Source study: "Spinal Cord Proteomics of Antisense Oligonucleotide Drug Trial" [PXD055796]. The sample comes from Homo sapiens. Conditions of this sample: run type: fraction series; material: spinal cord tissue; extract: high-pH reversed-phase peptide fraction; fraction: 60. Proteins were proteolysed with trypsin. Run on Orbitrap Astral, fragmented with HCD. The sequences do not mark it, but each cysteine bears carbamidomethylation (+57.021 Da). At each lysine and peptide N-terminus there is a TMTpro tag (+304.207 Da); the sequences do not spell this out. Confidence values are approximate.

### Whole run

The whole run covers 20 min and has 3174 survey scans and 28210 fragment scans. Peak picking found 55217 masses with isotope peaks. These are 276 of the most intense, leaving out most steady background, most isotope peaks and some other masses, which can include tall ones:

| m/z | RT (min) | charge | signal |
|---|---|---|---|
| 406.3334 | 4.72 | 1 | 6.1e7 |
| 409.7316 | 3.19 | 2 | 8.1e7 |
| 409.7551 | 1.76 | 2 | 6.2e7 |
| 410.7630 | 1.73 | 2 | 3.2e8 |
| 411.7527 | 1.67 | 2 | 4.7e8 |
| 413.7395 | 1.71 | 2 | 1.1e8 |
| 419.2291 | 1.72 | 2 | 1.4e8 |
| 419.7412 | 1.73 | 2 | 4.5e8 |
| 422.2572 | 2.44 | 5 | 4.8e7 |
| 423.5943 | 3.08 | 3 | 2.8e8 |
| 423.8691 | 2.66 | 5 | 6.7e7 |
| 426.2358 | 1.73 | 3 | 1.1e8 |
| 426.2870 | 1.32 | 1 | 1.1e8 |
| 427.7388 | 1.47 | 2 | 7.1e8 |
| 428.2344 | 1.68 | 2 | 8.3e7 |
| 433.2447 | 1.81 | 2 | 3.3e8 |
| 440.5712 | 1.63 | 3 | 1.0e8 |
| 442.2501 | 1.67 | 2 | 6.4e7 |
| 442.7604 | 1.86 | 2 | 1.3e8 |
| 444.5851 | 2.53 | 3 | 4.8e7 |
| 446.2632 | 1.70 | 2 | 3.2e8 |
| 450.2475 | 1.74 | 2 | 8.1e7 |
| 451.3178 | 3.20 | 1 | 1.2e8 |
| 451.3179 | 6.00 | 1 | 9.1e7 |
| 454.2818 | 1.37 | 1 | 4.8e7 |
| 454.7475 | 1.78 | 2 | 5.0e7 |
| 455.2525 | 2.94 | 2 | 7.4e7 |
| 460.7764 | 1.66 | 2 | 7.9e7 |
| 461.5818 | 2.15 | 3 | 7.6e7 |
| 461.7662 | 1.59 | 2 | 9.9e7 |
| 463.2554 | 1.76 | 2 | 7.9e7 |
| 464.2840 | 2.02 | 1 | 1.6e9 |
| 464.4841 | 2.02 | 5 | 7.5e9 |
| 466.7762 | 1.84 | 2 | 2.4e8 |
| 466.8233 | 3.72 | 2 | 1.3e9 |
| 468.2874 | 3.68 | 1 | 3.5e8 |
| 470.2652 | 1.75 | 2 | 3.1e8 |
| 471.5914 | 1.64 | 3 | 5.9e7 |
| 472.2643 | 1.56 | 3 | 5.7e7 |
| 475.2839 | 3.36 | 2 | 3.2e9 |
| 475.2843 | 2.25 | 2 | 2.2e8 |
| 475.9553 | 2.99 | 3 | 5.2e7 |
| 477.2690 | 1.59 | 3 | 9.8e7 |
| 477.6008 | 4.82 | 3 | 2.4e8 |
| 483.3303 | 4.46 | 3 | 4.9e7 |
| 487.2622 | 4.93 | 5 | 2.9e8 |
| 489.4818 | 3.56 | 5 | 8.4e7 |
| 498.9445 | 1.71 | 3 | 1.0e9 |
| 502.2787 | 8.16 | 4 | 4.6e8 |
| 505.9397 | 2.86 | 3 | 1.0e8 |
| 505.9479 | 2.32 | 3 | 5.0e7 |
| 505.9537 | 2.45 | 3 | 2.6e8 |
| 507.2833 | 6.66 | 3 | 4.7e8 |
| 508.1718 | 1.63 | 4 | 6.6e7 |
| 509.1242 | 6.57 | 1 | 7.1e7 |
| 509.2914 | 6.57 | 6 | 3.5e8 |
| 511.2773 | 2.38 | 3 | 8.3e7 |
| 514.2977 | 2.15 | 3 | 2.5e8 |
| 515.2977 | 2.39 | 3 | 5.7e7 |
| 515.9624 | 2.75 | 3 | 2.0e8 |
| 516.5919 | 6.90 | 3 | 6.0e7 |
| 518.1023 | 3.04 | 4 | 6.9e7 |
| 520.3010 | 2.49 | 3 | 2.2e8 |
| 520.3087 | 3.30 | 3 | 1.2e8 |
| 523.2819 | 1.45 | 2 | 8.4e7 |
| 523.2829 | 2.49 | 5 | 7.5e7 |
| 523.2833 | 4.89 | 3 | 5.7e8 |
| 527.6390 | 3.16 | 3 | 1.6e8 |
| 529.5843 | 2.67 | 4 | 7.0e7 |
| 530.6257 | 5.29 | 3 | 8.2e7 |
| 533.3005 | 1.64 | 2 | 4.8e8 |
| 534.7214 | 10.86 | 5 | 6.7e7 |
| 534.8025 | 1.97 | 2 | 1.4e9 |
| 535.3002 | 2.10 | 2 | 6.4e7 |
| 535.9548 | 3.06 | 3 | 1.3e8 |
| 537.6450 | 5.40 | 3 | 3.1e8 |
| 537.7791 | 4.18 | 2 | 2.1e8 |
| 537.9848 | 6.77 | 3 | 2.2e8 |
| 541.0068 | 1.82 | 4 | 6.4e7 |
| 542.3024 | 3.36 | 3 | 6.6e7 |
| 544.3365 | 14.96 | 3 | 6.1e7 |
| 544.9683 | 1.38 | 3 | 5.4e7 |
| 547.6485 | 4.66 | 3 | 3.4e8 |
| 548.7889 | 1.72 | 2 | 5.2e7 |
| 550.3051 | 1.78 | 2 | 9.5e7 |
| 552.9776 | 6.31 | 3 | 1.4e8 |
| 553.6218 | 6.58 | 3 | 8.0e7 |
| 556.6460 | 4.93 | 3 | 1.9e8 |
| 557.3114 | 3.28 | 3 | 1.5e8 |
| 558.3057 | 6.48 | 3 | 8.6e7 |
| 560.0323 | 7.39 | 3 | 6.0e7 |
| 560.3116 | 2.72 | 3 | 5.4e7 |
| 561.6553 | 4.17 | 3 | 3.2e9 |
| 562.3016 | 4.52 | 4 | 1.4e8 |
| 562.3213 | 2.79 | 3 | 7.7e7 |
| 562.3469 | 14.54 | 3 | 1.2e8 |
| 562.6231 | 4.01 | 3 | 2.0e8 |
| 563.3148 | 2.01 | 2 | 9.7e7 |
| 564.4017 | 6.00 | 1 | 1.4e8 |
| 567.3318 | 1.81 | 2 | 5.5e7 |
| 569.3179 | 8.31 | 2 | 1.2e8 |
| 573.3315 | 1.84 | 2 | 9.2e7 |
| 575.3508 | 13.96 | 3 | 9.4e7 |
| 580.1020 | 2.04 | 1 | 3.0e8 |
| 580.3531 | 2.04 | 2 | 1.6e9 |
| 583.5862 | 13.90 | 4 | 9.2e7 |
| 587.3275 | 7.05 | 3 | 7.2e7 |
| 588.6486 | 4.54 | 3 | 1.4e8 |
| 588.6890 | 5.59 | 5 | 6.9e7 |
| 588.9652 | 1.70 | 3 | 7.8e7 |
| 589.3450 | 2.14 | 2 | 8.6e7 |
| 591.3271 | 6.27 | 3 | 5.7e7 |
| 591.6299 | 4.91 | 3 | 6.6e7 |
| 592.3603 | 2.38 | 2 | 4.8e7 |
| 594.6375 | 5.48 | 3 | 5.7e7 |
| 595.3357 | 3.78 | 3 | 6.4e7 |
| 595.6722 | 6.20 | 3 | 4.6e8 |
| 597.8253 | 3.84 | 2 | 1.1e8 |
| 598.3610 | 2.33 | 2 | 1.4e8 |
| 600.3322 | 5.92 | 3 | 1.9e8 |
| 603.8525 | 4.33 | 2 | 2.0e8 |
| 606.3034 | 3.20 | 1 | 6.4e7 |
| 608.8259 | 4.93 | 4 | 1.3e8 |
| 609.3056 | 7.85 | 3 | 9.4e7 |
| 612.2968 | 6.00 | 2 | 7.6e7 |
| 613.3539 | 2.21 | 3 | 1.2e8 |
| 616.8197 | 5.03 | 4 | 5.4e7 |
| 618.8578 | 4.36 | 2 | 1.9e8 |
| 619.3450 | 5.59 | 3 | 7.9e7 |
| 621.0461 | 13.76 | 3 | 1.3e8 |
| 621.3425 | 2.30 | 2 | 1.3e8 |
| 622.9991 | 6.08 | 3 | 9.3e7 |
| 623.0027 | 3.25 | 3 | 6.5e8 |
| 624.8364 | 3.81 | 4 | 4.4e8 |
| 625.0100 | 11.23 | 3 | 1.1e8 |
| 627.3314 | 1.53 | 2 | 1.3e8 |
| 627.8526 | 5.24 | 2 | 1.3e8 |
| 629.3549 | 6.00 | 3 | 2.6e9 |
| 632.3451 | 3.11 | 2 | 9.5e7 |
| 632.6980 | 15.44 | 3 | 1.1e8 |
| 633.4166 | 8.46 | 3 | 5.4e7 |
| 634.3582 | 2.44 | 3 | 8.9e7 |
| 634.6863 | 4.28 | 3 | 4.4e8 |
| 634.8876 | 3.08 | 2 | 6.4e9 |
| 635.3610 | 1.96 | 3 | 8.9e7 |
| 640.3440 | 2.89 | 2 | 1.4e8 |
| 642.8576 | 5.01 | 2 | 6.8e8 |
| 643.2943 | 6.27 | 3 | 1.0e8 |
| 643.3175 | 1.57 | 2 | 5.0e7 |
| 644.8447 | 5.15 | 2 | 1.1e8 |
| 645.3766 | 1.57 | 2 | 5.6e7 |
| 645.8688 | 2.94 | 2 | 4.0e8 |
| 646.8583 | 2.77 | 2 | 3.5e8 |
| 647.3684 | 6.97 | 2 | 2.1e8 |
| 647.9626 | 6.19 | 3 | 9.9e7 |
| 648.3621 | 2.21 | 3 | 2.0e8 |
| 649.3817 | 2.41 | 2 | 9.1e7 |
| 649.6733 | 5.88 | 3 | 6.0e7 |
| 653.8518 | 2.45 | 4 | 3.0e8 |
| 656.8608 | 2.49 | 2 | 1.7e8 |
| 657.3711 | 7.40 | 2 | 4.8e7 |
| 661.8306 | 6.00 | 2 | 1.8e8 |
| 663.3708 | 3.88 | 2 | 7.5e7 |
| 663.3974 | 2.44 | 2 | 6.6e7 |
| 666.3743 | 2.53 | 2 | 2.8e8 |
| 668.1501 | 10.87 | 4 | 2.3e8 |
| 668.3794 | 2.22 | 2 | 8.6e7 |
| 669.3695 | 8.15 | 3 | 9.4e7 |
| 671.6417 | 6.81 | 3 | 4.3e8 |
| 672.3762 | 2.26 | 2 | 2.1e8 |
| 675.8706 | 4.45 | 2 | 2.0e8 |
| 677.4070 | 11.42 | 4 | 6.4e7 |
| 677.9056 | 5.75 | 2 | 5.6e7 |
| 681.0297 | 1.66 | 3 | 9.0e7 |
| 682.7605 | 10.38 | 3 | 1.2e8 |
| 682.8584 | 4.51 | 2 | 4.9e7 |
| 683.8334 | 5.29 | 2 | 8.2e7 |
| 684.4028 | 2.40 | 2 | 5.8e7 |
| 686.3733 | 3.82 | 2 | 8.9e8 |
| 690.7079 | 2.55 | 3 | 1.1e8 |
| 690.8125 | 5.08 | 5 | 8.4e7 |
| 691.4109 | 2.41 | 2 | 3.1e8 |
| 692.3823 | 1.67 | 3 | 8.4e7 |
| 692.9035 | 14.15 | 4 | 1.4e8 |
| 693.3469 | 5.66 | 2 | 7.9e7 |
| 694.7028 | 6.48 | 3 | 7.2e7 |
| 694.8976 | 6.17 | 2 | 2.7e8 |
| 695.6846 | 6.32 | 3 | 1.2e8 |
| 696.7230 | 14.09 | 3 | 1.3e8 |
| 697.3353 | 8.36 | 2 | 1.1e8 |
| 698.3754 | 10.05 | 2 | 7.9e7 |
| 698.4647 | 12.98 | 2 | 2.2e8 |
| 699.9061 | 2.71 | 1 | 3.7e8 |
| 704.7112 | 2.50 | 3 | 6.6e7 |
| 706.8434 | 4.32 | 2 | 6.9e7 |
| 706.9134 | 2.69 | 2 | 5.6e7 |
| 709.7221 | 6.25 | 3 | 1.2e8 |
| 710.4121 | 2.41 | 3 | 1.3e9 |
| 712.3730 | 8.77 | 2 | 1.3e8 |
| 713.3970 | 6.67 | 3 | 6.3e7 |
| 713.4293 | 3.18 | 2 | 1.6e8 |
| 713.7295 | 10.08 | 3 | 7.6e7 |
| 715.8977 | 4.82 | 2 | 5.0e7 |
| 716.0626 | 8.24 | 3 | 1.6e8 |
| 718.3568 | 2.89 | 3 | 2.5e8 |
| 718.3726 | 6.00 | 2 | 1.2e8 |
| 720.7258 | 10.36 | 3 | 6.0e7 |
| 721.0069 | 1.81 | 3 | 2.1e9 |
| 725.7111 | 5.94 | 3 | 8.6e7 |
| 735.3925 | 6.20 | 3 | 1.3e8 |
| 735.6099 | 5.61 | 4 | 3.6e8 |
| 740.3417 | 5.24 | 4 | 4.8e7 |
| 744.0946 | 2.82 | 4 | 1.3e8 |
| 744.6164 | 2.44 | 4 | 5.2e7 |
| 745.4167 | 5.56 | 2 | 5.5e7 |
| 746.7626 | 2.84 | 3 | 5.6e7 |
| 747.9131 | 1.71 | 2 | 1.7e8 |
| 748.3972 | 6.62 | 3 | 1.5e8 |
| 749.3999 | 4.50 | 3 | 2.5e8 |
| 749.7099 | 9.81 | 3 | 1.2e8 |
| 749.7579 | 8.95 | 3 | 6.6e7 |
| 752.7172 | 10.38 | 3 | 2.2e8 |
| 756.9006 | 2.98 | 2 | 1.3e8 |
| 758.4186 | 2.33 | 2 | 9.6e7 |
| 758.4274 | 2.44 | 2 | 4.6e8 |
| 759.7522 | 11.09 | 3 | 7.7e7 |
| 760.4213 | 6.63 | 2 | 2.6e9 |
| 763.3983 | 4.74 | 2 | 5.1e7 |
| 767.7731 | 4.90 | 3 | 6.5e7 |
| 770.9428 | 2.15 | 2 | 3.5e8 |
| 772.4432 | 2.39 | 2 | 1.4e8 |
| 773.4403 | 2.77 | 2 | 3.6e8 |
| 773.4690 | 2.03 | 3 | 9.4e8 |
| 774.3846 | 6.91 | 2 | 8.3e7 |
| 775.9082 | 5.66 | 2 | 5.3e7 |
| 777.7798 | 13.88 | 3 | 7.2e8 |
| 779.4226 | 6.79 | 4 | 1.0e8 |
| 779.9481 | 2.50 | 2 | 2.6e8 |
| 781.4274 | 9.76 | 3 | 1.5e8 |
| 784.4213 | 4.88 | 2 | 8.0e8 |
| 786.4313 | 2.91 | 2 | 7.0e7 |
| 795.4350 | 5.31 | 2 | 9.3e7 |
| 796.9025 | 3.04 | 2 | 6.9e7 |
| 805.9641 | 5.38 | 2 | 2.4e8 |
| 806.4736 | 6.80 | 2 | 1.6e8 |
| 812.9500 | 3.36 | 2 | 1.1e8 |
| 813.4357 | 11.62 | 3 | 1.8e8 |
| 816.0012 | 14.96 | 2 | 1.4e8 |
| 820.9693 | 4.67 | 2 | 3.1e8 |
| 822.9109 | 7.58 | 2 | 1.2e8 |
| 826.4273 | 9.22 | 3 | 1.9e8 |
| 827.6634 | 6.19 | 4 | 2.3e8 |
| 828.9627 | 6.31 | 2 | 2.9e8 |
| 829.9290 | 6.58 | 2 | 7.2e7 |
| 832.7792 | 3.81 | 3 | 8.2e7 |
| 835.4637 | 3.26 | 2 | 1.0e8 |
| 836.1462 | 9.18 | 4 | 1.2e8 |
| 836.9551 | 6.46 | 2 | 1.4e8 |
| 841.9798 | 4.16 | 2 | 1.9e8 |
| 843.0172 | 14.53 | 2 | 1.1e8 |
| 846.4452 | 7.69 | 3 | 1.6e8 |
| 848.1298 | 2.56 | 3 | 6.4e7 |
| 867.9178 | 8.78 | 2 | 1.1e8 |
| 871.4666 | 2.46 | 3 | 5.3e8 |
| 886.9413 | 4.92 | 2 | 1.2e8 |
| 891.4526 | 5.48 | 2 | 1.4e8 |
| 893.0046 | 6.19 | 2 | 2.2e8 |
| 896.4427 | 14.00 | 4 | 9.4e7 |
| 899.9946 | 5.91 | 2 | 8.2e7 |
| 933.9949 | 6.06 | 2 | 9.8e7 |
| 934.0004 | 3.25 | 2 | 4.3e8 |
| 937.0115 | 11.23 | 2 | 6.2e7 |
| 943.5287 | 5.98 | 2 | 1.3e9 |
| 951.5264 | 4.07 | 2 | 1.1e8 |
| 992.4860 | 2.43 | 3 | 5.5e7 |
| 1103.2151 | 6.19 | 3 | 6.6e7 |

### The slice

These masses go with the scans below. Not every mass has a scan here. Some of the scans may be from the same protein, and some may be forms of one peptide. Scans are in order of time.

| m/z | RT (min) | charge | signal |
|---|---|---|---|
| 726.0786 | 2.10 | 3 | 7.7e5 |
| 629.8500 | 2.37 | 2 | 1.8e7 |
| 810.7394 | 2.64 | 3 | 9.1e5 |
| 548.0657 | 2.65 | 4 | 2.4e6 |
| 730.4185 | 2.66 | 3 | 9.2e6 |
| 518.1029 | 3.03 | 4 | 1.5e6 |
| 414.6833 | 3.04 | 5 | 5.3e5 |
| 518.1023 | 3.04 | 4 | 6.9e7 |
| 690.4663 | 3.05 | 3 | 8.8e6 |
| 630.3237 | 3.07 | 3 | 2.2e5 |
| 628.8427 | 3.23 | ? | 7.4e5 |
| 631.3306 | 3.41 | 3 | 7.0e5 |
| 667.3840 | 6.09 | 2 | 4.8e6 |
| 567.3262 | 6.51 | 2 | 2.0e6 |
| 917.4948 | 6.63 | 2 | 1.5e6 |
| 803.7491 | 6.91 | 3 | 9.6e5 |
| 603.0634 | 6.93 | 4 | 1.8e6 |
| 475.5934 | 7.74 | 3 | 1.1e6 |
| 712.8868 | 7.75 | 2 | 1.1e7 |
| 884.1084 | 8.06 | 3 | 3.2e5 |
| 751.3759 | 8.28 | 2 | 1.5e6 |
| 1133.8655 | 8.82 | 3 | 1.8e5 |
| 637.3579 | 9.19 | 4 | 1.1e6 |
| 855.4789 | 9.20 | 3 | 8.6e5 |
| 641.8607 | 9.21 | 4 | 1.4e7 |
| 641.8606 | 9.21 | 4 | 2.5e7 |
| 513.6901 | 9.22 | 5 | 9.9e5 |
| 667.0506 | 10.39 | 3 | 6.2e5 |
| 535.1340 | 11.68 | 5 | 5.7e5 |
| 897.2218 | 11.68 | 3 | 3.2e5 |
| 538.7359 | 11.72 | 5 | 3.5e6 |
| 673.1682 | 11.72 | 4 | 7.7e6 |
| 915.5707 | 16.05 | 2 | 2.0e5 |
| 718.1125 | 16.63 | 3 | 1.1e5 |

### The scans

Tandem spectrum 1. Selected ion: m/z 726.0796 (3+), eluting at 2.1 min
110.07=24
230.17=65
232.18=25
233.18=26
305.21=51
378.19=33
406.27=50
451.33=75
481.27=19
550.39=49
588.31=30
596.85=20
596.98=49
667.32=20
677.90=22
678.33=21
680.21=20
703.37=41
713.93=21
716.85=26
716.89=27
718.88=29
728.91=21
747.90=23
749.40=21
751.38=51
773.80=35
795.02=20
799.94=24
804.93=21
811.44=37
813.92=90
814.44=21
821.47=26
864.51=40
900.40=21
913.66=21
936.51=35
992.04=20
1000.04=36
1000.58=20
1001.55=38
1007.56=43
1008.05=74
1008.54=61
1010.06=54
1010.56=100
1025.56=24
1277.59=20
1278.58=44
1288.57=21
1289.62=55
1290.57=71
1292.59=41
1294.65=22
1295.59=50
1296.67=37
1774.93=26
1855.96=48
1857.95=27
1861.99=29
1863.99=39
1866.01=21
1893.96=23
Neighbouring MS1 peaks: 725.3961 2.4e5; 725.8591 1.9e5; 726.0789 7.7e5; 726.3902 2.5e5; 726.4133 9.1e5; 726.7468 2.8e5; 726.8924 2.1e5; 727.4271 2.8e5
Assigned peaks: 451.33 y1, 550.39 y2, 864.51 y5, 821.47 y9(2+), 751.38 b4, 749.40 b8(2+), 813.92 b9(2+), 804.93 b9-H2O(2+), 305.21 cleaved tag
Interpretation: TETDKENAEVK (confident)

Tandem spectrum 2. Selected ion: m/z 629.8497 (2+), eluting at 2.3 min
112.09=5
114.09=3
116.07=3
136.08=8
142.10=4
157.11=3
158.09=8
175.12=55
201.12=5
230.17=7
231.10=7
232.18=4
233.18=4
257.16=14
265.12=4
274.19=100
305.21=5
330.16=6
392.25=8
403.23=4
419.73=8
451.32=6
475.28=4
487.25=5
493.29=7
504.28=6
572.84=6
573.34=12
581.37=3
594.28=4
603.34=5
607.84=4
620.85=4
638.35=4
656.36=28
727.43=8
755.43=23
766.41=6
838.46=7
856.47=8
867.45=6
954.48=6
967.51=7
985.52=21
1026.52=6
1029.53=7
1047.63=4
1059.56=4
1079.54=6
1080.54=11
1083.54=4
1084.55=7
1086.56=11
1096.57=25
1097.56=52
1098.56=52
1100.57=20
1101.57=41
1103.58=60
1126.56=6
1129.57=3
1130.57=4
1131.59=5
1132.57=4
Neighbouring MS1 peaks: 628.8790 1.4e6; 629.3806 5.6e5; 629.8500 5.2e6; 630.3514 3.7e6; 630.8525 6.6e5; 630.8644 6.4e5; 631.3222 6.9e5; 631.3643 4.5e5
Assigned peaks: 175.12 y1, 274.19 y2, 403.23 y3, 504.28 y4, 603.34 y5, 766.41 y6, 867.45 y7, 392.25 b1, 493.29 b2, 656.36 b3, 755.43 b4, 856.47 b5, 985.52 b6, 157.11 y1-H2O, 158.09 y1-NH3, 257.16 y2-NH3, 487.25 y4-NH3, 475.28 b2-H2O, 638.35 b3-H2O, 838.46 b5-H2O, 967.51 b6-H2O, 727.43 a4, 620.85 parent-H2O(2+), 201.12 int VT, 231.10 int TE, 265.12 int TY, 330.16 int VTE, 112.09 immonium R-NH3, 136.08 immonium Y, 305.21 cleaved tag
Interpretation: STYVTEVR (confident)

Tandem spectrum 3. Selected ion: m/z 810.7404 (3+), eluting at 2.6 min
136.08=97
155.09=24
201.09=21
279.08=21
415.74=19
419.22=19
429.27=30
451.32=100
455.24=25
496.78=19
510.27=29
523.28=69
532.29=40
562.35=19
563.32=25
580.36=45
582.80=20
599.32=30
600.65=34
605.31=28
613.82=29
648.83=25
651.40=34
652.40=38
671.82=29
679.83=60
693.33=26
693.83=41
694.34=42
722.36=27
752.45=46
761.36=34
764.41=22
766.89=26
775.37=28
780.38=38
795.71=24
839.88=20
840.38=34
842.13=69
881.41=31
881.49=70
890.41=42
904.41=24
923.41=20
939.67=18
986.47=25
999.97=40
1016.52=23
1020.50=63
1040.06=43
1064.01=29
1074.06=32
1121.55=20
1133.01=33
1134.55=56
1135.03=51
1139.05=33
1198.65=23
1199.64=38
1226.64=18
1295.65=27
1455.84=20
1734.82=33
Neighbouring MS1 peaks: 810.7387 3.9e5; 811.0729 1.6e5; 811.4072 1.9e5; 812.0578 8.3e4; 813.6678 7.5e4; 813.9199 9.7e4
Assigned peaks: 451.32 y1, 580.36 y2, 651.40 y3, 752.45 y4, 881.49 y5, 562.35 b2, 532.29 b7(2+), 1226.64 b8, 613.82 b8(2+), 693.83 b9(2+), 775.37 b10(2+), 839.88 b11(2+), 890.41 b12(2+), 523.28 b7-H2O(2+), 605.31 b8-NH3(2+), 881.41 b12-H2O(2+), 136.08 immonium Y, 694.34 b9(2+) iso1, 840.38 b11(2+) iso1
Interpretation: RTPDTSTYCYETAEK (confident)

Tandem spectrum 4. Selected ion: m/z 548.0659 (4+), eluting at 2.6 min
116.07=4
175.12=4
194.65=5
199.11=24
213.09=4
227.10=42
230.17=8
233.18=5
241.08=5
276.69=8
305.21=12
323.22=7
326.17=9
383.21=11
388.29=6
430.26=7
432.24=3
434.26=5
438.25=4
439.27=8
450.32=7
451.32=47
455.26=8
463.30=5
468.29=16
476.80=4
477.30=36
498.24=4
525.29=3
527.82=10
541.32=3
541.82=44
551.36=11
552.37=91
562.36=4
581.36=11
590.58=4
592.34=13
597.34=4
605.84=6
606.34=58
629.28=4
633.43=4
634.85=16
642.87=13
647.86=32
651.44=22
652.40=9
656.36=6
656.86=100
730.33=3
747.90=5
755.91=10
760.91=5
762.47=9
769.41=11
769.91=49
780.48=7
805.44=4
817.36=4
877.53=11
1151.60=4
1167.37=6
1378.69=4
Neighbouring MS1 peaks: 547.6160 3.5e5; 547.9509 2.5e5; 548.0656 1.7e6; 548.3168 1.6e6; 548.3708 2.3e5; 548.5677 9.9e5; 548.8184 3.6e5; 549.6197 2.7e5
Assigned peaks: 451.32 y1, 552.37 y2, 276.69 y2(2+), 651.44 y3, 780.48 y4, 877.53 y5, 439.27 y5(2+), 434.26 b1, 477.30 b3(2+), 541.82 b4(2+), 606.34 b5(2+), 656.86 b6(2+), 769.91 b8(2+), 633.43 y3-H2O, 762.47 y4-H2O, 430.26 y5-H2O(2+), 468.29 b3-H2O(2+), 597.34 b5-H2O(2+), 647.86 b6-H2O(2+), 760.91 b8-H2O(2+), 199.11 int TP, 227.10 int PE, 326.17 int PEV, 305.21 cleaved tag
Interpretation: ESKEETPEVTK (confident)
Apparently also in the isolation window: YLATASTMDHAR [z=3] - 175.12 y1, 383.21 y3, 498.24 y4, 581.36 b2, 629.28 y5, 730.33 y6, 817.36 y7

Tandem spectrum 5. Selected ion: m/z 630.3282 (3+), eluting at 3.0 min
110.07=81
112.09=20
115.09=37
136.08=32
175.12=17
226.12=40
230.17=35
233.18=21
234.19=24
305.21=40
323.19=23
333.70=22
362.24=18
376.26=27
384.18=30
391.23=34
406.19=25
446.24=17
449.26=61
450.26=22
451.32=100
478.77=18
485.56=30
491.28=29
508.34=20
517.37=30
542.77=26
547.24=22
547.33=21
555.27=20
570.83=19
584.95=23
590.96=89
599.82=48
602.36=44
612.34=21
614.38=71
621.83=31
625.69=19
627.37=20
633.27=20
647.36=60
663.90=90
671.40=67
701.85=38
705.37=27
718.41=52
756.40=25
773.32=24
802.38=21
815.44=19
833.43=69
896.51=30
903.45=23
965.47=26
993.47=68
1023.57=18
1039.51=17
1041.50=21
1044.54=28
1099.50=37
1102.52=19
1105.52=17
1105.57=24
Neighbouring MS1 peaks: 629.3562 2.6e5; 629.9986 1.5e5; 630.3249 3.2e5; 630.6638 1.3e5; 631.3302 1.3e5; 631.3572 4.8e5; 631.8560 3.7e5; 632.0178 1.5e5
Assigned peaks: 451.32 y1, 614.38 y2, 671.40 y3, 896.51 y5, 362.24 b1, 491.28 b2, 647.36 b4, 718.41 b5, 833.43 b6, 993.47 b7, 1039.51 y6-NH3, 815.44 b6-H2O, 965.47 a7, 136.08 immonium Y, 305.21 cleaved tag
Interpretation: GEVGADCPQGYK (confident)

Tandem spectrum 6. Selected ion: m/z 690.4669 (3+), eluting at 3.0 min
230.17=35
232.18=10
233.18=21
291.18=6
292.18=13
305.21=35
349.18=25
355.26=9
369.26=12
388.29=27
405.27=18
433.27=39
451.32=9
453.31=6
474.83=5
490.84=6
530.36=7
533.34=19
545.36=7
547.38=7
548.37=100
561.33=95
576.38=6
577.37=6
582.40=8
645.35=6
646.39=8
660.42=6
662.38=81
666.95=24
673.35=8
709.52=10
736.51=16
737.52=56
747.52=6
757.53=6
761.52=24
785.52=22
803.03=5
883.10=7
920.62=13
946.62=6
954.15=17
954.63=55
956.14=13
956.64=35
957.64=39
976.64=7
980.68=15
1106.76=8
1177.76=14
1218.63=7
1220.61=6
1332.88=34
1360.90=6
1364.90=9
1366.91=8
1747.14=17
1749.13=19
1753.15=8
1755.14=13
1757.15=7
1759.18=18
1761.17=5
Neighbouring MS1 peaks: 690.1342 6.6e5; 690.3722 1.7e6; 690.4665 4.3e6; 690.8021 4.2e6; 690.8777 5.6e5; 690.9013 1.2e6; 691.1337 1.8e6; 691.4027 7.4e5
Assigned peaks: 451.32 y1, 548.37 y2, 980.68 y3, 490.84 y3(2+), 547.38 y4(2+), 1332.88 y7, 666.95 y7(2+), 737.52 b1, 369.26 b1(2+), 453.31 b3(2+), 976.64 b4, 545.36 b5(2+), 761.52 b6(2+), 530.36 y2-H2O, 709.52 a1, 785.52 int PAALK, 305.21 cleaved tag
Interpretation: KPAALKPK (confident)

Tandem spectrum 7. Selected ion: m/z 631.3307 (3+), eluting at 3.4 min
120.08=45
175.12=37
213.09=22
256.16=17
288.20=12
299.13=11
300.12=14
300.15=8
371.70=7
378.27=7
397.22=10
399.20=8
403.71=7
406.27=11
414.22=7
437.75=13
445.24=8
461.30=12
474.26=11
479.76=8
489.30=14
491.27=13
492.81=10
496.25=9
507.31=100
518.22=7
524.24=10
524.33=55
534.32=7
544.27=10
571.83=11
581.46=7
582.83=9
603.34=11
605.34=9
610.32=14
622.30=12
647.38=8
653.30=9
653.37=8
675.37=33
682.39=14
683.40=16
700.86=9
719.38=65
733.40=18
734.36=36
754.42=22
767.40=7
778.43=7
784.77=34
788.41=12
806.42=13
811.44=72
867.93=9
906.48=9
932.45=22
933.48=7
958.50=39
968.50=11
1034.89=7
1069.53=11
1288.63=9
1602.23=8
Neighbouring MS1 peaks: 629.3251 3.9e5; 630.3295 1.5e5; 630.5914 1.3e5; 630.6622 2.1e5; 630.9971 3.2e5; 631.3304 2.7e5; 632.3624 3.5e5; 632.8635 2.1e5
Assigned peaks: 175.12 y1, 288.20 y2, 524.33 y4, 653.37 y5, 754.42 y6, 811.44 y7, 958.50 y8, 479.76 y8(2+), 1288.63 y11, 496.25 y13(3+), 406.27 b1, 507.31 b2, 719.38 b4, 806.42 b5, 397.22 y7-H2O(2+), 1069.53 y9-NH3, 489.30 b2-H2O, 788.41 b5-H2O, 378.27 a1, 778.43 a5, 213.09 int PD, 120.08 immonium F
Interpretation: TTPDSQFGTEHVLR (confident)

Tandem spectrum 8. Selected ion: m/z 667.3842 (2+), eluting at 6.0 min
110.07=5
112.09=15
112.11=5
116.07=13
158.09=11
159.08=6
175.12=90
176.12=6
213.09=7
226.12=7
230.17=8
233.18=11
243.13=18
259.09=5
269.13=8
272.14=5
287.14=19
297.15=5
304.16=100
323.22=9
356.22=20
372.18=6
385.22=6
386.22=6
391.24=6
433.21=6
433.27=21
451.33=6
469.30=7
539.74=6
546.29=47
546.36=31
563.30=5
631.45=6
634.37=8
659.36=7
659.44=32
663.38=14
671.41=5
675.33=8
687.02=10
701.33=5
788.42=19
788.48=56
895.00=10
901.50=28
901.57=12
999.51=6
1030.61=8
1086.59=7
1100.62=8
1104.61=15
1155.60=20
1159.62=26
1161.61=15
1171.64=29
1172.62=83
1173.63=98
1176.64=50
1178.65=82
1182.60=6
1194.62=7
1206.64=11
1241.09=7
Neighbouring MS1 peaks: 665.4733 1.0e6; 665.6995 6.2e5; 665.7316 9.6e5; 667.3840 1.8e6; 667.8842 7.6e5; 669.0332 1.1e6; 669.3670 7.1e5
Assigned peaks: 175.12 y1, 304.16 y2, 433.21 y3, 546.29 y4, 675.33 y5, 788.42 y6, 901.50 y7, 433.27 b1, 546.36 b2, 659.44 b3, 788.48 b4, 901.57 b5, 1030.61 b6, 158.09 y1-NH3, 287.14 y2-NH3, 631.45 a3, 243.13 int LE, 259.09 int EE, 356.22 int ILE, 372.18 int ELE, 469.30 int ILEL, 112.09 immonium R-NH3
Interpretation: QILELEER (confident)

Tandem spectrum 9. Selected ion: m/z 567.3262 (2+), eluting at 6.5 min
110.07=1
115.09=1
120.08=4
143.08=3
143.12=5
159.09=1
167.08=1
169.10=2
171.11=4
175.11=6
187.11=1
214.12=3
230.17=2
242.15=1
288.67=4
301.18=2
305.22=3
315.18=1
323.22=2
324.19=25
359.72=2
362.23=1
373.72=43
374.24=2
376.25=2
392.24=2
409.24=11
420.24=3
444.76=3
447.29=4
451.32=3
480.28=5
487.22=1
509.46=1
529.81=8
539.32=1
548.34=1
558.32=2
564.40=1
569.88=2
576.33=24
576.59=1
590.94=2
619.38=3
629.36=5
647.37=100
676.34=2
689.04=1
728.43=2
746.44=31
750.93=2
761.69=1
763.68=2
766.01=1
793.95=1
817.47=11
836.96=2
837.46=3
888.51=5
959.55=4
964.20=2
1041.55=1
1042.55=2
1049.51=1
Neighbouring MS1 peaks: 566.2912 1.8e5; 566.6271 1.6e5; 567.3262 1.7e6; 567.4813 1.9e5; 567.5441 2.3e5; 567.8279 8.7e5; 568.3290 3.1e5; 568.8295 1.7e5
Assigned peaks: 175.11 y2, 558.32 y7, 376.25 b1, 447.29 b2, 576.33 b3, 647.37 b4, 746.44 b5, 817.47 b6, 888.51 b7, 959.55 b8, 629.36 b4-H2O, 728.43 b5-H2O, 548.34 a3, 619.38 a4, 115.09 int AA-CO, 143.08 int AA, 143.12 int AV-CO, 171.11 int AV, 214.12 int AAA, 242.15 int AVA, 305.22 cleaved tag
Interpretation: AAEAVAAAVG (confident)

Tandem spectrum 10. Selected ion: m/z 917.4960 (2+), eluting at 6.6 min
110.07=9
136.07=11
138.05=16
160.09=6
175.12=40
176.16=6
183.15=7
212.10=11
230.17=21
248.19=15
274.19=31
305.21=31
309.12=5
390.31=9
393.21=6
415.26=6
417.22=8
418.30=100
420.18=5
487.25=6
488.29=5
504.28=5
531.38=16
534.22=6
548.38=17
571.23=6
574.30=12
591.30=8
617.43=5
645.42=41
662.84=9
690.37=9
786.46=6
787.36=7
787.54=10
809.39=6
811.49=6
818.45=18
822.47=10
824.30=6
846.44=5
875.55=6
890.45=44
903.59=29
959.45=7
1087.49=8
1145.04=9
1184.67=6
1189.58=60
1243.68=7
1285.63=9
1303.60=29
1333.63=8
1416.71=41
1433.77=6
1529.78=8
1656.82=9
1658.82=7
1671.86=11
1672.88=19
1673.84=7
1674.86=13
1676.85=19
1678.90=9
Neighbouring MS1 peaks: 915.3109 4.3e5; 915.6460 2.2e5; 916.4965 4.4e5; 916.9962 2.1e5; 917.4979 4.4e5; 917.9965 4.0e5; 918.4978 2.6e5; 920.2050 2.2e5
Assigned peaks: 175.12 y1, 274.19 y2, 504.28 y4, 591.30 y5, 690.37 y6, 890.45 y8, 1189.58 y11, 1303.60 y12, 1416.71 y13, 418.30 b1, 531.38 b2, 645.42 b3, 1243.68 b9, 487.25 y4-NH3, 1285.63 y12-H2O, 811.49 b5-H2O, 617.43 a3, 212.10 int NP, 305.21 cleaved tag
Interpretation: LINPSDEAVSTEVR (confident)

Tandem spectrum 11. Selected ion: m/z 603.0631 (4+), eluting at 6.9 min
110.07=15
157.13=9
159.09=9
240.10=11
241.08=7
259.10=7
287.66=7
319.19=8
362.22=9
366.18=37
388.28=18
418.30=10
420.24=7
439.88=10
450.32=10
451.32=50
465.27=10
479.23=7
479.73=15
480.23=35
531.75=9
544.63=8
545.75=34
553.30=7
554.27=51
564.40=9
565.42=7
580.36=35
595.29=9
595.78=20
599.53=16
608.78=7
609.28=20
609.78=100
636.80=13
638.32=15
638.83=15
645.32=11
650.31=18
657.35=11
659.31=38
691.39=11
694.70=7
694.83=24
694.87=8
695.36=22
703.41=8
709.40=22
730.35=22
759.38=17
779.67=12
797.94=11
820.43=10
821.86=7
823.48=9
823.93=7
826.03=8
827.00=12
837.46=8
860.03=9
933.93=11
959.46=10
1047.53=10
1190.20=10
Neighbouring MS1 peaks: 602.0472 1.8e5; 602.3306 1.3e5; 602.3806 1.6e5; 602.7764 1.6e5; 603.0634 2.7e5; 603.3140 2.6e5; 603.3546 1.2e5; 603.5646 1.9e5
Assigned peaks: 451.32 y1, 580.36 y2, 709.40 y3, 837.46 y4, 366.18 b3(2+), 959.46 b5, 480.23 b5(2+), 545.75 b6(2+), 609.78 b7(2+), 659.31 b8(2+), 694.83 b9(2+), 730.35 b10(2+), 691.39 y3-H2O, 820.43 y4-NH3, 650.31 b8-H2O(2+), 110.07 immonium H
Interpretation: CHELDMQVAALQEEK (confident)

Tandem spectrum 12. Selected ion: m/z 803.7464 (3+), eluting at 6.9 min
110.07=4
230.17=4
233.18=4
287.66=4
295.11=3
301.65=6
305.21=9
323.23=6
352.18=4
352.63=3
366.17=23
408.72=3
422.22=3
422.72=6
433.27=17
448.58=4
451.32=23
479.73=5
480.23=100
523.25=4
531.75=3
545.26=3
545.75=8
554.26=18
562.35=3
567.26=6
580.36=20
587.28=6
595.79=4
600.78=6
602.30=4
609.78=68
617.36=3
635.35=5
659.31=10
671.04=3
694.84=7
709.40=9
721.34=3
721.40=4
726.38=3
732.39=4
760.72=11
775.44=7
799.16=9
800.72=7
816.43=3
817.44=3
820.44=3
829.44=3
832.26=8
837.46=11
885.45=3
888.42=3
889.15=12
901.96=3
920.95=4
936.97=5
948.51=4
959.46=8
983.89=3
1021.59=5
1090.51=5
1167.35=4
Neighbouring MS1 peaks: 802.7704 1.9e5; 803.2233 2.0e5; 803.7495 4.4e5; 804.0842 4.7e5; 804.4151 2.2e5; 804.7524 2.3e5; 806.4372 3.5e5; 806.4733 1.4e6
The same neutral mass as scan 11, at another charge and at about the same time. Shared peaks include scan 11's b6(2+), b7(2+), b8(2+), b9(2+), y1, y2, y3 and y4.
Assigned peaks: 451.32 y1, 580.36 y2, 709.40 y3, 837.46 y4, 1021.59 y6, 602.30 b2, 301.65 b2(2+), 366.17 b3(2+), 422.72 b4(2+), 959.46 b5, 480.23 b5(2+), 1090.51 b6, 545.75 b6(2+), 609.78 b7(2+), 659.31 b8(2+), 694.84 b9(2+), 562.35 y2-H2O, 820.44 y4-NH3, 600.78 b7-H2O(2+), 721.34 b10-H2O(2+), 110.07 immonium H, 305.21 cleaved tag
Interpretation: CHELDMQVAALQEEK (confident)

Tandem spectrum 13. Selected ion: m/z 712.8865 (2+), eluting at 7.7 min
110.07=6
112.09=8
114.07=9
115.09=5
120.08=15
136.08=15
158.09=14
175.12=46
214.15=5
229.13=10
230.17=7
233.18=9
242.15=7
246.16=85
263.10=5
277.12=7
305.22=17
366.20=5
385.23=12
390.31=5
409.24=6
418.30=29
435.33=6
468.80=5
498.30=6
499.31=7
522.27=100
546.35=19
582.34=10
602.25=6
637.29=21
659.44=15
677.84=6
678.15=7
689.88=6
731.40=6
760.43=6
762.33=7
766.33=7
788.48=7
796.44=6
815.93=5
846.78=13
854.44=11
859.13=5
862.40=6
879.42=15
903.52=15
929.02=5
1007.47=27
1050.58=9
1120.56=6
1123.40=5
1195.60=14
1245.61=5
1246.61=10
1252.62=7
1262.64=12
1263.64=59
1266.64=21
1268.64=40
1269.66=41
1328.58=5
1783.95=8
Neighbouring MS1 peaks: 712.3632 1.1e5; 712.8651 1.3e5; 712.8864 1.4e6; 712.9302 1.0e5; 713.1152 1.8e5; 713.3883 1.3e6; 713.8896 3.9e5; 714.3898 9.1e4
Assigned peaks: 175.12 y1, 246.16 y2, 522.27 y4, 637.29 y5, 766.33 y6, 879.42 y7, 1007.47 y8, 418.30 b1, 546.35 b2, 659.44 b3, 788.48 b4, 1050.58 b6, 158.09 y1-NH3, 229.13 y2-NH3, 862.40 y7-NH3, 214.15 int QI-CO, 242.15 int QI, 263.10 int DF, 277.12 int FE, 112.09 immonium R-NH3, 120.08 immonium F, 305.22 cleaved tag
Interpretation: LQIEDFEAR (confident)

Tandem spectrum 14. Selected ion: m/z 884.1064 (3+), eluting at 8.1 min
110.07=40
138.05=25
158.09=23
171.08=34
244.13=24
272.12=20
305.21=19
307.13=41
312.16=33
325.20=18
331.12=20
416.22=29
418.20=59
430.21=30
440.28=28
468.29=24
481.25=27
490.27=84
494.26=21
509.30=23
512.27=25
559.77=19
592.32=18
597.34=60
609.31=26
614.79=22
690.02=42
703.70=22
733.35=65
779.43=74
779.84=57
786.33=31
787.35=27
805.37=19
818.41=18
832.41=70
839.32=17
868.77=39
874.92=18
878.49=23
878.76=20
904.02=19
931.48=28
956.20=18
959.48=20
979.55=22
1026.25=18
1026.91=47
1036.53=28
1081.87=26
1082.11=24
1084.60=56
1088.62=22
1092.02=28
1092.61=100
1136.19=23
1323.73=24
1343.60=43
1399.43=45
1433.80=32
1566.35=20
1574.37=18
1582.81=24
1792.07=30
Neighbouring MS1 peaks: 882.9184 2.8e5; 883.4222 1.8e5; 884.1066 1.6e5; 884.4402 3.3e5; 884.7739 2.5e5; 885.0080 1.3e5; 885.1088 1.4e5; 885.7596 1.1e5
Assigned peaks: 418.20 y4, 733.35 y7, 832.41 y8, 931.48 y9, 614.79 y11(2+), 1343.60 y12, 779.84 y14(2+), 1092.02 y20(2+), 468.29 b1, 779.43 b4, 878.49 b5, 979.55 b6, 1092.61 b7, 959.48 b14(2+), 158.09 y1-NH3, 440.28 a1, 312.16 int PVD, 331.12 int TND, 512.27 int PVDVT, 110.07 immonium H, 305.21 cleaved tag
Interpretation: YPVDVTITNDCHVVVTDAGDR (confident)

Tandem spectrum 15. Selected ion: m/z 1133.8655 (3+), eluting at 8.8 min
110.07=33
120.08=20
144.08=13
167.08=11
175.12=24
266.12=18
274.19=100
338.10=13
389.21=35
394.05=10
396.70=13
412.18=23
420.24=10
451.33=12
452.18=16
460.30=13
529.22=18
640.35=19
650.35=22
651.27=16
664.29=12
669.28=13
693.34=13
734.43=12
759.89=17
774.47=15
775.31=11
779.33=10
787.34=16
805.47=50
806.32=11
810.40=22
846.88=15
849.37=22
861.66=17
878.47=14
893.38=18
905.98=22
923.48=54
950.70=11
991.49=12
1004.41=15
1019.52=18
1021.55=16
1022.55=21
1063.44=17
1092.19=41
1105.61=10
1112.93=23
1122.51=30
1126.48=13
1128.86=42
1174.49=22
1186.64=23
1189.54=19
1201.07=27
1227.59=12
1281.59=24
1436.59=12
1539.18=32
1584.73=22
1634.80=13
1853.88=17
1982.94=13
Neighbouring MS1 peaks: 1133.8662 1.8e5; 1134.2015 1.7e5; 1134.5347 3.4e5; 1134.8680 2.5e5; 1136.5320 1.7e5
Assigned peaks: 175.12 y1, 274.19 y2, 389.21 y3, 893.38 y7, 1281.59 y10, 1189.54 y20(2+), 810.40 b5, 923.48 b6, 1022.55 b7, 1853.88 b15, 1004.41 y8-NH3, 846.88 y13-NH3(2+), 110.07 immonium H, 120.08 immonium F
Interpretation: YDGST[-18.0106]IVPGEQGAEYQHFIQQCTDDVR (doubtful); alternatively YDGS[-18.0106]TIVPGEQGAEYQHFIQQCTDDVR (doubtful); alternatively YD[-18.0106]GSTIVPGEQGAEYQHFIQQCTDDVR (doubtful)
Localization is not certain.

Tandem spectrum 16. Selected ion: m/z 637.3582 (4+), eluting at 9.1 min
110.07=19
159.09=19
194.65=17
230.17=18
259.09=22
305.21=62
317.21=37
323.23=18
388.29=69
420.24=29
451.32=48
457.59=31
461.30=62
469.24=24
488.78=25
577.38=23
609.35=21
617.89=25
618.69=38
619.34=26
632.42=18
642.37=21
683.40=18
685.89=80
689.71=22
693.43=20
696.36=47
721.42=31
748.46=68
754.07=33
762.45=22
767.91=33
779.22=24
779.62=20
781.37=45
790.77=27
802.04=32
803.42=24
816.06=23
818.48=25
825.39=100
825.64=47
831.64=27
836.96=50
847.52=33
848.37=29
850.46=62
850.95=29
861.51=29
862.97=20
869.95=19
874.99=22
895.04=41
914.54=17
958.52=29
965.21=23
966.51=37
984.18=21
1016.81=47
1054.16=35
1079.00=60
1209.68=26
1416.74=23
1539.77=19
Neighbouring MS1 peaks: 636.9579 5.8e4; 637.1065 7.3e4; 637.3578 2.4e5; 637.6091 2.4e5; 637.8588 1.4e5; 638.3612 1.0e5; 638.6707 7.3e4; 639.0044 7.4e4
Assigned peaks: 451.32 y1, 317.21 y3(2+), 748.46 y4, 847.52 y5, 488.78 y6(2+), 861.51 y10(2+), 420.24 b1, 696.36 b3, 825.39 b4, 685.89 b6(2+), 721.42 b7(2+), 850.46 b9(2+), 305.21 cleaved tag
Interpretation: DFEELKAEEVDVT[-18.0106]K (leaning); alternatively DFEELKAEEVD[-18.0106]VTK (doubtful)
Localization is not certain.

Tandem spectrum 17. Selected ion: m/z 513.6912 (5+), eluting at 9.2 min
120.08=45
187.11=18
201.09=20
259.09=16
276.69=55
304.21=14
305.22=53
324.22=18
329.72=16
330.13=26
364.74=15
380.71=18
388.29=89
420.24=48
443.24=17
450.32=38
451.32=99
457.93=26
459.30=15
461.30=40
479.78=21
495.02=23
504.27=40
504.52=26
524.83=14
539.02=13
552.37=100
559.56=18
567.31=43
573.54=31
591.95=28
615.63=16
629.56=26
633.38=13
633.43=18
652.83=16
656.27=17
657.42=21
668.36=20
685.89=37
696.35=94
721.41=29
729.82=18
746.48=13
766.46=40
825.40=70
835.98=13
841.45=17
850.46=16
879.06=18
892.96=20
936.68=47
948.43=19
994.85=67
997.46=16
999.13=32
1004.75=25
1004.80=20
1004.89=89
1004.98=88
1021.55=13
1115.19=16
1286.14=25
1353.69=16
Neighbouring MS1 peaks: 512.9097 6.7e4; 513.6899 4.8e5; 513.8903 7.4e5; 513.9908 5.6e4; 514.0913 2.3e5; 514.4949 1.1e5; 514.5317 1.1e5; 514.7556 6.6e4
Assigned peaks: 451.32 y1, 552.37 y2, 276.69 y2(2+), 766.46 y4, 420.24 b1, 567.31 b2, 696.35 b3, 825.40 b4, 685.89 b6(2+), 721.41 b7(2+), 850.46 b9(2+), 633.43 y3-H2O, 841.45 b9-H2O(2+), 668.36 a3, 330.13 int AEE, 746.48 int ELKA, 120.08 immonium F, 305.22 cleaved tag
Interpretation: DFEELKAEEVDVTK (confident)

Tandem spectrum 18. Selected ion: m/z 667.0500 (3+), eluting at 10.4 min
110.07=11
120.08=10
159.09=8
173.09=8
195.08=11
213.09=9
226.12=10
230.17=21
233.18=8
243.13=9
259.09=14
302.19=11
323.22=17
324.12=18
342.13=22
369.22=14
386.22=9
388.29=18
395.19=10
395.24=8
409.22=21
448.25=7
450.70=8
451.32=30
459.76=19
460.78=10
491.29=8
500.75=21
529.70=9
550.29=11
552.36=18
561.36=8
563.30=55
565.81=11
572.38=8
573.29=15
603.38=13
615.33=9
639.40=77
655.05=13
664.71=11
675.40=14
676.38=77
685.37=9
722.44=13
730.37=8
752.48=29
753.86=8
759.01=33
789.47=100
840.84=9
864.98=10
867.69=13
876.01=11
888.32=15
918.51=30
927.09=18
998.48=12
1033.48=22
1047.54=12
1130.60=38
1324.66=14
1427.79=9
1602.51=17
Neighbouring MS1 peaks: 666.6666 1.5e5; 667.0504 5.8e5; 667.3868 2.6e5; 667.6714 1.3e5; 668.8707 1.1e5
Assigned peaks: 451.32 y1, 552.36 y2, 639.40 y3, 752.48 y4, 563.30 b2, 676.38 b3, 789.47 b4, 918.51 b5, 1047.54 b6, 1130.60 b7-H2O, 243.13 int EI, 259.09 int EE
Interpretation: EEILEETVISTK (confident)

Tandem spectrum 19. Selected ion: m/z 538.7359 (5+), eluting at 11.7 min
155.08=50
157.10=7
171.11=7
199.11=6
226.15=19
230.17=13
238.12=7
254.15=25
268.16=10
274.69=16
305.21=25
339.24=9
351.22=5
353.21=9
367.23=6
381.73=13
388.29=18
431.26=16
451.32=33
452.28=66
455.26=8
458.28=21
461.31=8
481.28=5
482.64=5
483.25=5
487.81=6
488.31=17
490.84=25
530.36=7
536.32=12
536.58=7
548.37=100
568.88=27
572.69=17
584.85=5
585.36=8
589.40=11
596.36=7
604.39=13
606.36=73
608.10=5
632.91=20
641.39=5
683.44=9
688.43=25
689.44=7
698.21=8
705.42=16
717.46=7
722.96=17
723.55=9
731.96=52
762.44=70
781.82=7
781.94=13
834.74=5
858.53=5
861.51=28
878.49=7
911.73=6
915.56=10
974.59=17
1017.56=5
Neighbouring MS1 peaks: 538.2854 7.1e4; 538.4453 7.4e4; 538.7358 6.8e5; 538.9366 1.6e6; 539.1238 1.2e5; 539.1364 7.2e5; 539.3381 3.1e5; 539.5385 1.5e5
Assigned peaks: 451.32 y1, 548.37 y2, 274.69 y2(2+), 490.84 y3(2+), 568.88 y5(2+), 632.91 y7(2+), 683.44 y8(2+), 731.96 y9(2+), 488.31 y9(3+), 858.53 y12(2+), 572.69 y12(3+), 452.28 b1, 606.36 b3, 705.42 b4, 762.44 b5, 861.51 b6, 974.59 b7, 530.36 y2-H2O, 722.96 y9-H2O(2+), 155.08 int PG, 157.10 int GV, 171.11 int PT-CO, 199.11 int PT, 254.15 int PGV, 268.16 int LPG, 367.23 int GVLP, 483.25 int PTGAGV, 589.40 int GVK, 305.21 cleaved tag
Interpretation: FPGVGVLPGVPTGAGVKPK (confident)

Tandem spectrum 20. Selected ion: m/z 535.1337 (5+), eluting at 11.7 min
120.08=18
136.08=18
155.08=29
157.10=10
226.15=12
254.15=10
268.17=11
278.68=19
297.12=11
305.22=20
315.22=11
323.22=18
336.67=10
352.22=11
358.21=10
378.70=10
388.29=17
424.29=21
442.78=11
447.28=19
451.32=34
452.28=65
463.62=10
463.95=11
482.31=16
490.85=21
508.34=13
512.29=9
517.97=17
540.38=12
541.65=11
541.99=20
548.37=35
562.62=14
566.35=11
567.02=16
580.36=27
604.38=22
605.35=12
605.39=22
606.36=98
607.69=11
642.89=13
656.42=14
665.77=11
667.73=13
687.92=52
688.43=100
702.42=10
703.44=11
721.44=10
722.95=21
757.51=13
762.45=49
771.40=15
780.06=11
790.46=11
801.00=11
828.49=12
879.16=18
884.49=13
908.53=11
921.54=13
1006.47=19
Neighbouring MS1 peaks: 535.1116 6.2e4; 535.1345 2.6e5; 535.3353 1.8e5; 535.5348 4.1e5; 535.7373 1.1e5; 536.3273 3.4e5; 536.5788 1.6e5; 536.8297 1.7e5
Compared with scan 19, the neutral mass is about 18.01 Da lighter. Recurring here: scan 19's b1, b3, b5, y1, y2 and y3(2+). Moved by the same mass, divided by the ion's charge: that scan's y9(2+) to 722.95, y9(3+) to 482.31.
Assigned peaks: 451.32 y1, 548.37 y2, 490.85 y3(2+), 540.38 y4(2+), 722.95 y9(2+), 482.31 y9(3+), 801.00 y11(2+), 604.38 y13(3+), 656.42 y15(3+), 452.28 b1, 606.36 b3, 762.45 b5, 424.29 a1, 254.15 int PGV, 268.17 int LPG, 120.08 immonium F, 305.22 cleaved tag
Interpretation: FPGVGVLPGVPT[-18.0106]GAGVKPK (leaning)

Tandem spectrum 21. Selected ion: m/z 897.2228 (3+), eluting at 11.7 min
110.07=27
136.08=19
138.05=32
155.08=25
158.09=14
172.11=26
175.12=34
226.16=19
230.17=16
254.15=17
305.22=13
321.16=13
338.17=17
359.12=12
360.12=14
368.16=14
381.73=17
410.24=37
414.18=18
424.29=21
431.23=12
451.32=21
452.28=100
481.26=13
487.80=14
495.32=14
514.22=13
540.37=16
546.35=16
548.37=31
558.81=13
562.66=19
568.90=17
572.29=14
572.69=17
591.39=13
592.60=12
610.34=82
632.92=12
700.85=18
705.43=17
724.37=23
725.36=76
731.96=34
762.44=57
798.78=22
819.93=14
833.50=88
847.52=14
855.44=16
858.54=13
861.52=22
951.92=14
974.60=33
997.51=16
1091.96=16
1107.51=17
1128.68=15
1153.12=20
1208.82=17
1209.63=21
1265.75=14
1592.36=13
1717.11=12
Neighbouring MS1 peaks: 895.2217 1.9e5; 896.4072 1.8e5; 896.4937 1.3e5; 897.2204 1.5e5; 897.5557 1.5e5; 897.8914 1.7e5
Same neutral mass as scan 19, at another charge and at about the same time. Recurring here: scan 19's b6, b7, y1, y2, y5(2+), y7(2+), y9(2+) and y12(2+).
Assigned peaks: 451.32 y1, 548.37 y2, 540.37 y4(2+), 568.90 y5(2+), 632.92 y7(2+), 731.96 y9(2+), 858.54 y12(2+), 452.28 b1, 705.43 b4, 762.44 b5, 861.52 b6, 974.60 b7, 1128.68 b9, 424.29 a1, 254.15 int PGV, 305.22 cleaved tag
Interpretation: FPGVGVLPGVPTGAGVKPK (confident)

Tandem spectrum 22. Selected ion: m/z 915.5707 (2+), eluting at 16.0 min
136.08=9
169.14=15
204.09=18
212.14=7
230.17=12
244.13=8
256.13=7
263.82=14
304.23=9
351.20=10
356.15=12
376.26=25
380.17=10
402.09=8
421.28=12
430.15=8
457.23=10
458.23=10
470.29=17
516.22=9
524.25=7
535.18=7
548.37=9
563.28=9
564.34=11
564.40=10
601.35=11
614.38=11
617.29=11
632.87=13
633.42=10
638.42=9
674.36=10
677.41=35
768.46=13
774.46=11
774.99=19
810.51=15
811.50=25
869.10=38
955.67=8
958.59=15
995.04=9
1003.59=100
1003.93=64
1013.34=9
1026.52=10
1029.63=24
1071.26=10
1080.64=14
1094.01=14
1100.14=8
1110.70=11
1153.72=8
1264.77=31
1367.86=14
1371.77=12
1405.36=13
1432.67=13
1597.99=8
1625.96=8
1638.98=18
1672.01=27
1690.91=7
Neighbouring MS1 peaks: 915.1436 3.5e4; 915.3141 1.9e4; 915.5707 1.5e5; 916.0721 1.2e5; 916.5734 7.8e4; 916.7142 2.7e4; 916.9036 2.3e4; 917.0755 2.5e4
Assigned peaks: 1153.72 y11, 1367.86 y13, 376.26 b1, 677.41 b4, 774.46 b5, 548.37 a3
Interpretation: ASITPGTILIILTGR (fairly confident)

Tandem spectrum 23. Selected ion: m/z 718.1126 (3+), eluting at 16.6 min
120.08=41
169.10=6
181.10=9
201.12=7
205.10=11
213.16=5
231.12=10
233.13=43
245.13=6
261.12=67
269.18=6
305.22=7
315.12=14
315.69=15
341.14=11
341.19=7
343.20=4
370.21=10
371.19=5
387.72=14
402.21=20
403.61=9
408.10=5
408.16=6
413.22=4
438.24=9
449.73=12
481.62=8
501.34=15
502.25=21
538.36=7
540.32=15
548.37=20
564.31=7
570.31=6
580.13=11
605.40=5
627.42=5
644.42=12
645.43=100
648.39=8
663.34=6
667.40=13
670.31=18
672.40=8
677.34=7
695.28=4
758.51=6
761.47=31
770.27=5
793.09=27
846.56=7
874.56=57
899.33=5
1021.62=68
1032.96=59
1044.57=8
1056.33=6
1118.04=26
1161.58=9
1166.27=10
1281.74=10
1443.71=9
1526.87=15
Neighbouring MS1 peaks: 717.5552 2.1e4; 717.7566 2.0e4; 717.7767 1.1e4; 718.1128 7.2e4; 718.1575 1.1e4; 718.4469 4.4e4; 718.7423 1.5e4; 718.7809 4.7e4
Assigned peaks: 548.37 y2, 645.43 y3, 758.51 y4, 648.39 b3, 761.47 b4, 874.56 b5, 1021.62 b6, 1281.74 b8, 627.42 y3-H2O, 501.34 b2-H2O, 846.56 a5, 120.08 immonium F
Interpretation: LTELLFPYILPPK (confident)

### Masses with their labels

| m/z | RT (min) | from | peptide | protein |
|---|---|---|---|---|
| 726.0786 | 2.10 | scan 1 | TETDKENAEVK | KTN1 |
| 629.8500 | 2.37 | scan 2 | STYVTEVR | KTN1 |
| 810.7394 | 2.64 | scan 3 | RTPDTSTYCYETAEK | MAP1B |
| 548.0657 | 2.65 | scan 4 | ESKEETPEVTK | MAP1B |
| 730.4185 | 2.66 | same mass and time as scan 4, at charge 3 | ESKEETPEVTK | MAP1B |
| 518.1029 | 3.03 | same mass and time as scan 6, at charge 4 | KPAALKPK | MAP1B |
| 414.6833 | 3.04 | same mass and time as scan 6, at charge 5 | KPAALKPK | MAP1B |
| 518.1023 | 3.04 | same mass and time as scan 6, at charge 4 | KPAALKPK | MAP1B |
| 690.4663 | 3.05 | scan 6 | KPAALKPK | MAP1B |
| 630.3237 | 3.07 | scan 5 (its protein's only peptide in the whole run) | GEVGADCPQGYK | LTBP3 (rests on one peptide) |
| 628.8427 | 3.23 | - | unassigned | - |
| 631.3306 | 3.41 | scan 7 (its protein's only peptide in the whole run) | TTPDSQFGTEHVLR | ESYT1 (rests on one peptide) |
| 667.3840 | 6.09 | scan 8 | QILELEER | INA |
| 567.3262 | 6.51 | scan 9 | AAEAVAAAVG | MAP1B |
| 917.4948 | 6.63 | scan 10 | LINPSDEAVSTEVR | MAP1B |
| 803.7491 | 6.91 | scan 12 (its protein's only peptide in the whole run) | CHELDMQVAALQEEK | HOOK3 (rests on one peptide) |
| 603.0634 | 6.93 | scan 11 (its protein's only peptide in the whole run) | CHELDMQVAALQEEK | HOOK3 (rests on one peptide) |
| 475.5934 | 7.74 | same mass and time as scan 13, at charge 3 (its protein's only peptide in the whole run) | LQIEDFEAR | NDUFA13 (rests on one peptide) |
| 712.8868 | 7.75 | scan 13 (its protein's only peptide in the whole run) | LQIEDFEAR | NDUFA13 (rests on one peptide) |
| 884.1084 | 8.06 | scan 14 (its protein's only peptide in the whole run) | YPVDVTITNDCHVVVTDAGDR | NHLRC1 (rests on one peptide) |
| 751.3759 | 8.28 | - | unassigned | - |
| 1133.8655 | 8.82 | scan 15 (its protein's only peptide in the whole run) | YDGST[-18.0106]IVPGEQGAEYQHFIQQCTDDVR (only a guess) | COTL1, if the peptide is right (rests on one peptide) |
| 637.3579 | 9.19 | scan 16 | DFEELKAEEVDVT[-18.0106]K (site uncertain) | MAP1B |
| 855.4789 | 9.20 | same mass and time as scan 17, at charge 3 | DFEELKAEEVDVTK | MAP1B |
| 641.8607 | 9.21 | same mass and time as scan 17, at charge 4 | DFEELKAEEVDVTK | MAP1B |
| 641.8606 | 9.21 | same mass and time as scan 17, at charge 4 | DFEELKAEEVDVTK | MAP1B |
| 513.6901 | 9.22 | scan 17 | DFEELKAEEVDVTK | MAP1B |
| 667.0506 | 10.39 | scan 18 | EEILEETVISTK | INA |
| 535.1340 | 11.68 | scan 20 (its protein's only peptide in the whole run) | FPGVGVLPGVPT[-18.0106]GAGVKPK (uncertain) | ELN, if the peptide is right (rests on one peptide) |
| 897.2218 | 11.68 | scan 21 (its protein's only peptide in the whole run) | FPGVGVLPGVPTGAGVKPK | ELN (rests on one peptide) |
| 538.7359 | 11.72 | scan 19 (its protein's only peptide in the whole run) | FPGVGVLPGVPTGAGVKPK | ELN (rests on one peptide) |
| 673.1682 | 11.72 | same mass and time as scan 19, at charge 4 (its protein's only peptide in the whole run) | FPGVGVLPGVPTGAGVKPK | ELN (rests on one peptide) |
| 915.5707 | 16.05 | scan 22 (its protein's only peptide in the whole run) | ASITPGTILIILTGR | RPL6 (rests on one peptide) |
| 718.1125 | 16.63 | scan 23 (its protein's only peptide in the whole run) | LTELLFPYILPPK | SNX14 (rests on one peptide) |

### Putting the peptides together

- Scans 1 and 2: 2 peptides of Kinectin (KTN1, Q86UP2). These scans cover residues 273-283 and 1221-1228 of its 1357 residues.
- Scans 3, 4, 6, 9, 10, 16 and 17: 6 peptides of Microtubule-associated protein 1B (MAP1B, P46821). These scans cover residues 112-125, 560-570, 751-758, 791-800, 839-852 and 2033-2047 of its 2468 residues.
- Scans 8 and 18: 2 peptides of Alpha-internexin (INA, Q16352). These scans cover residues 339-346 and 471-482 of its 499 residues.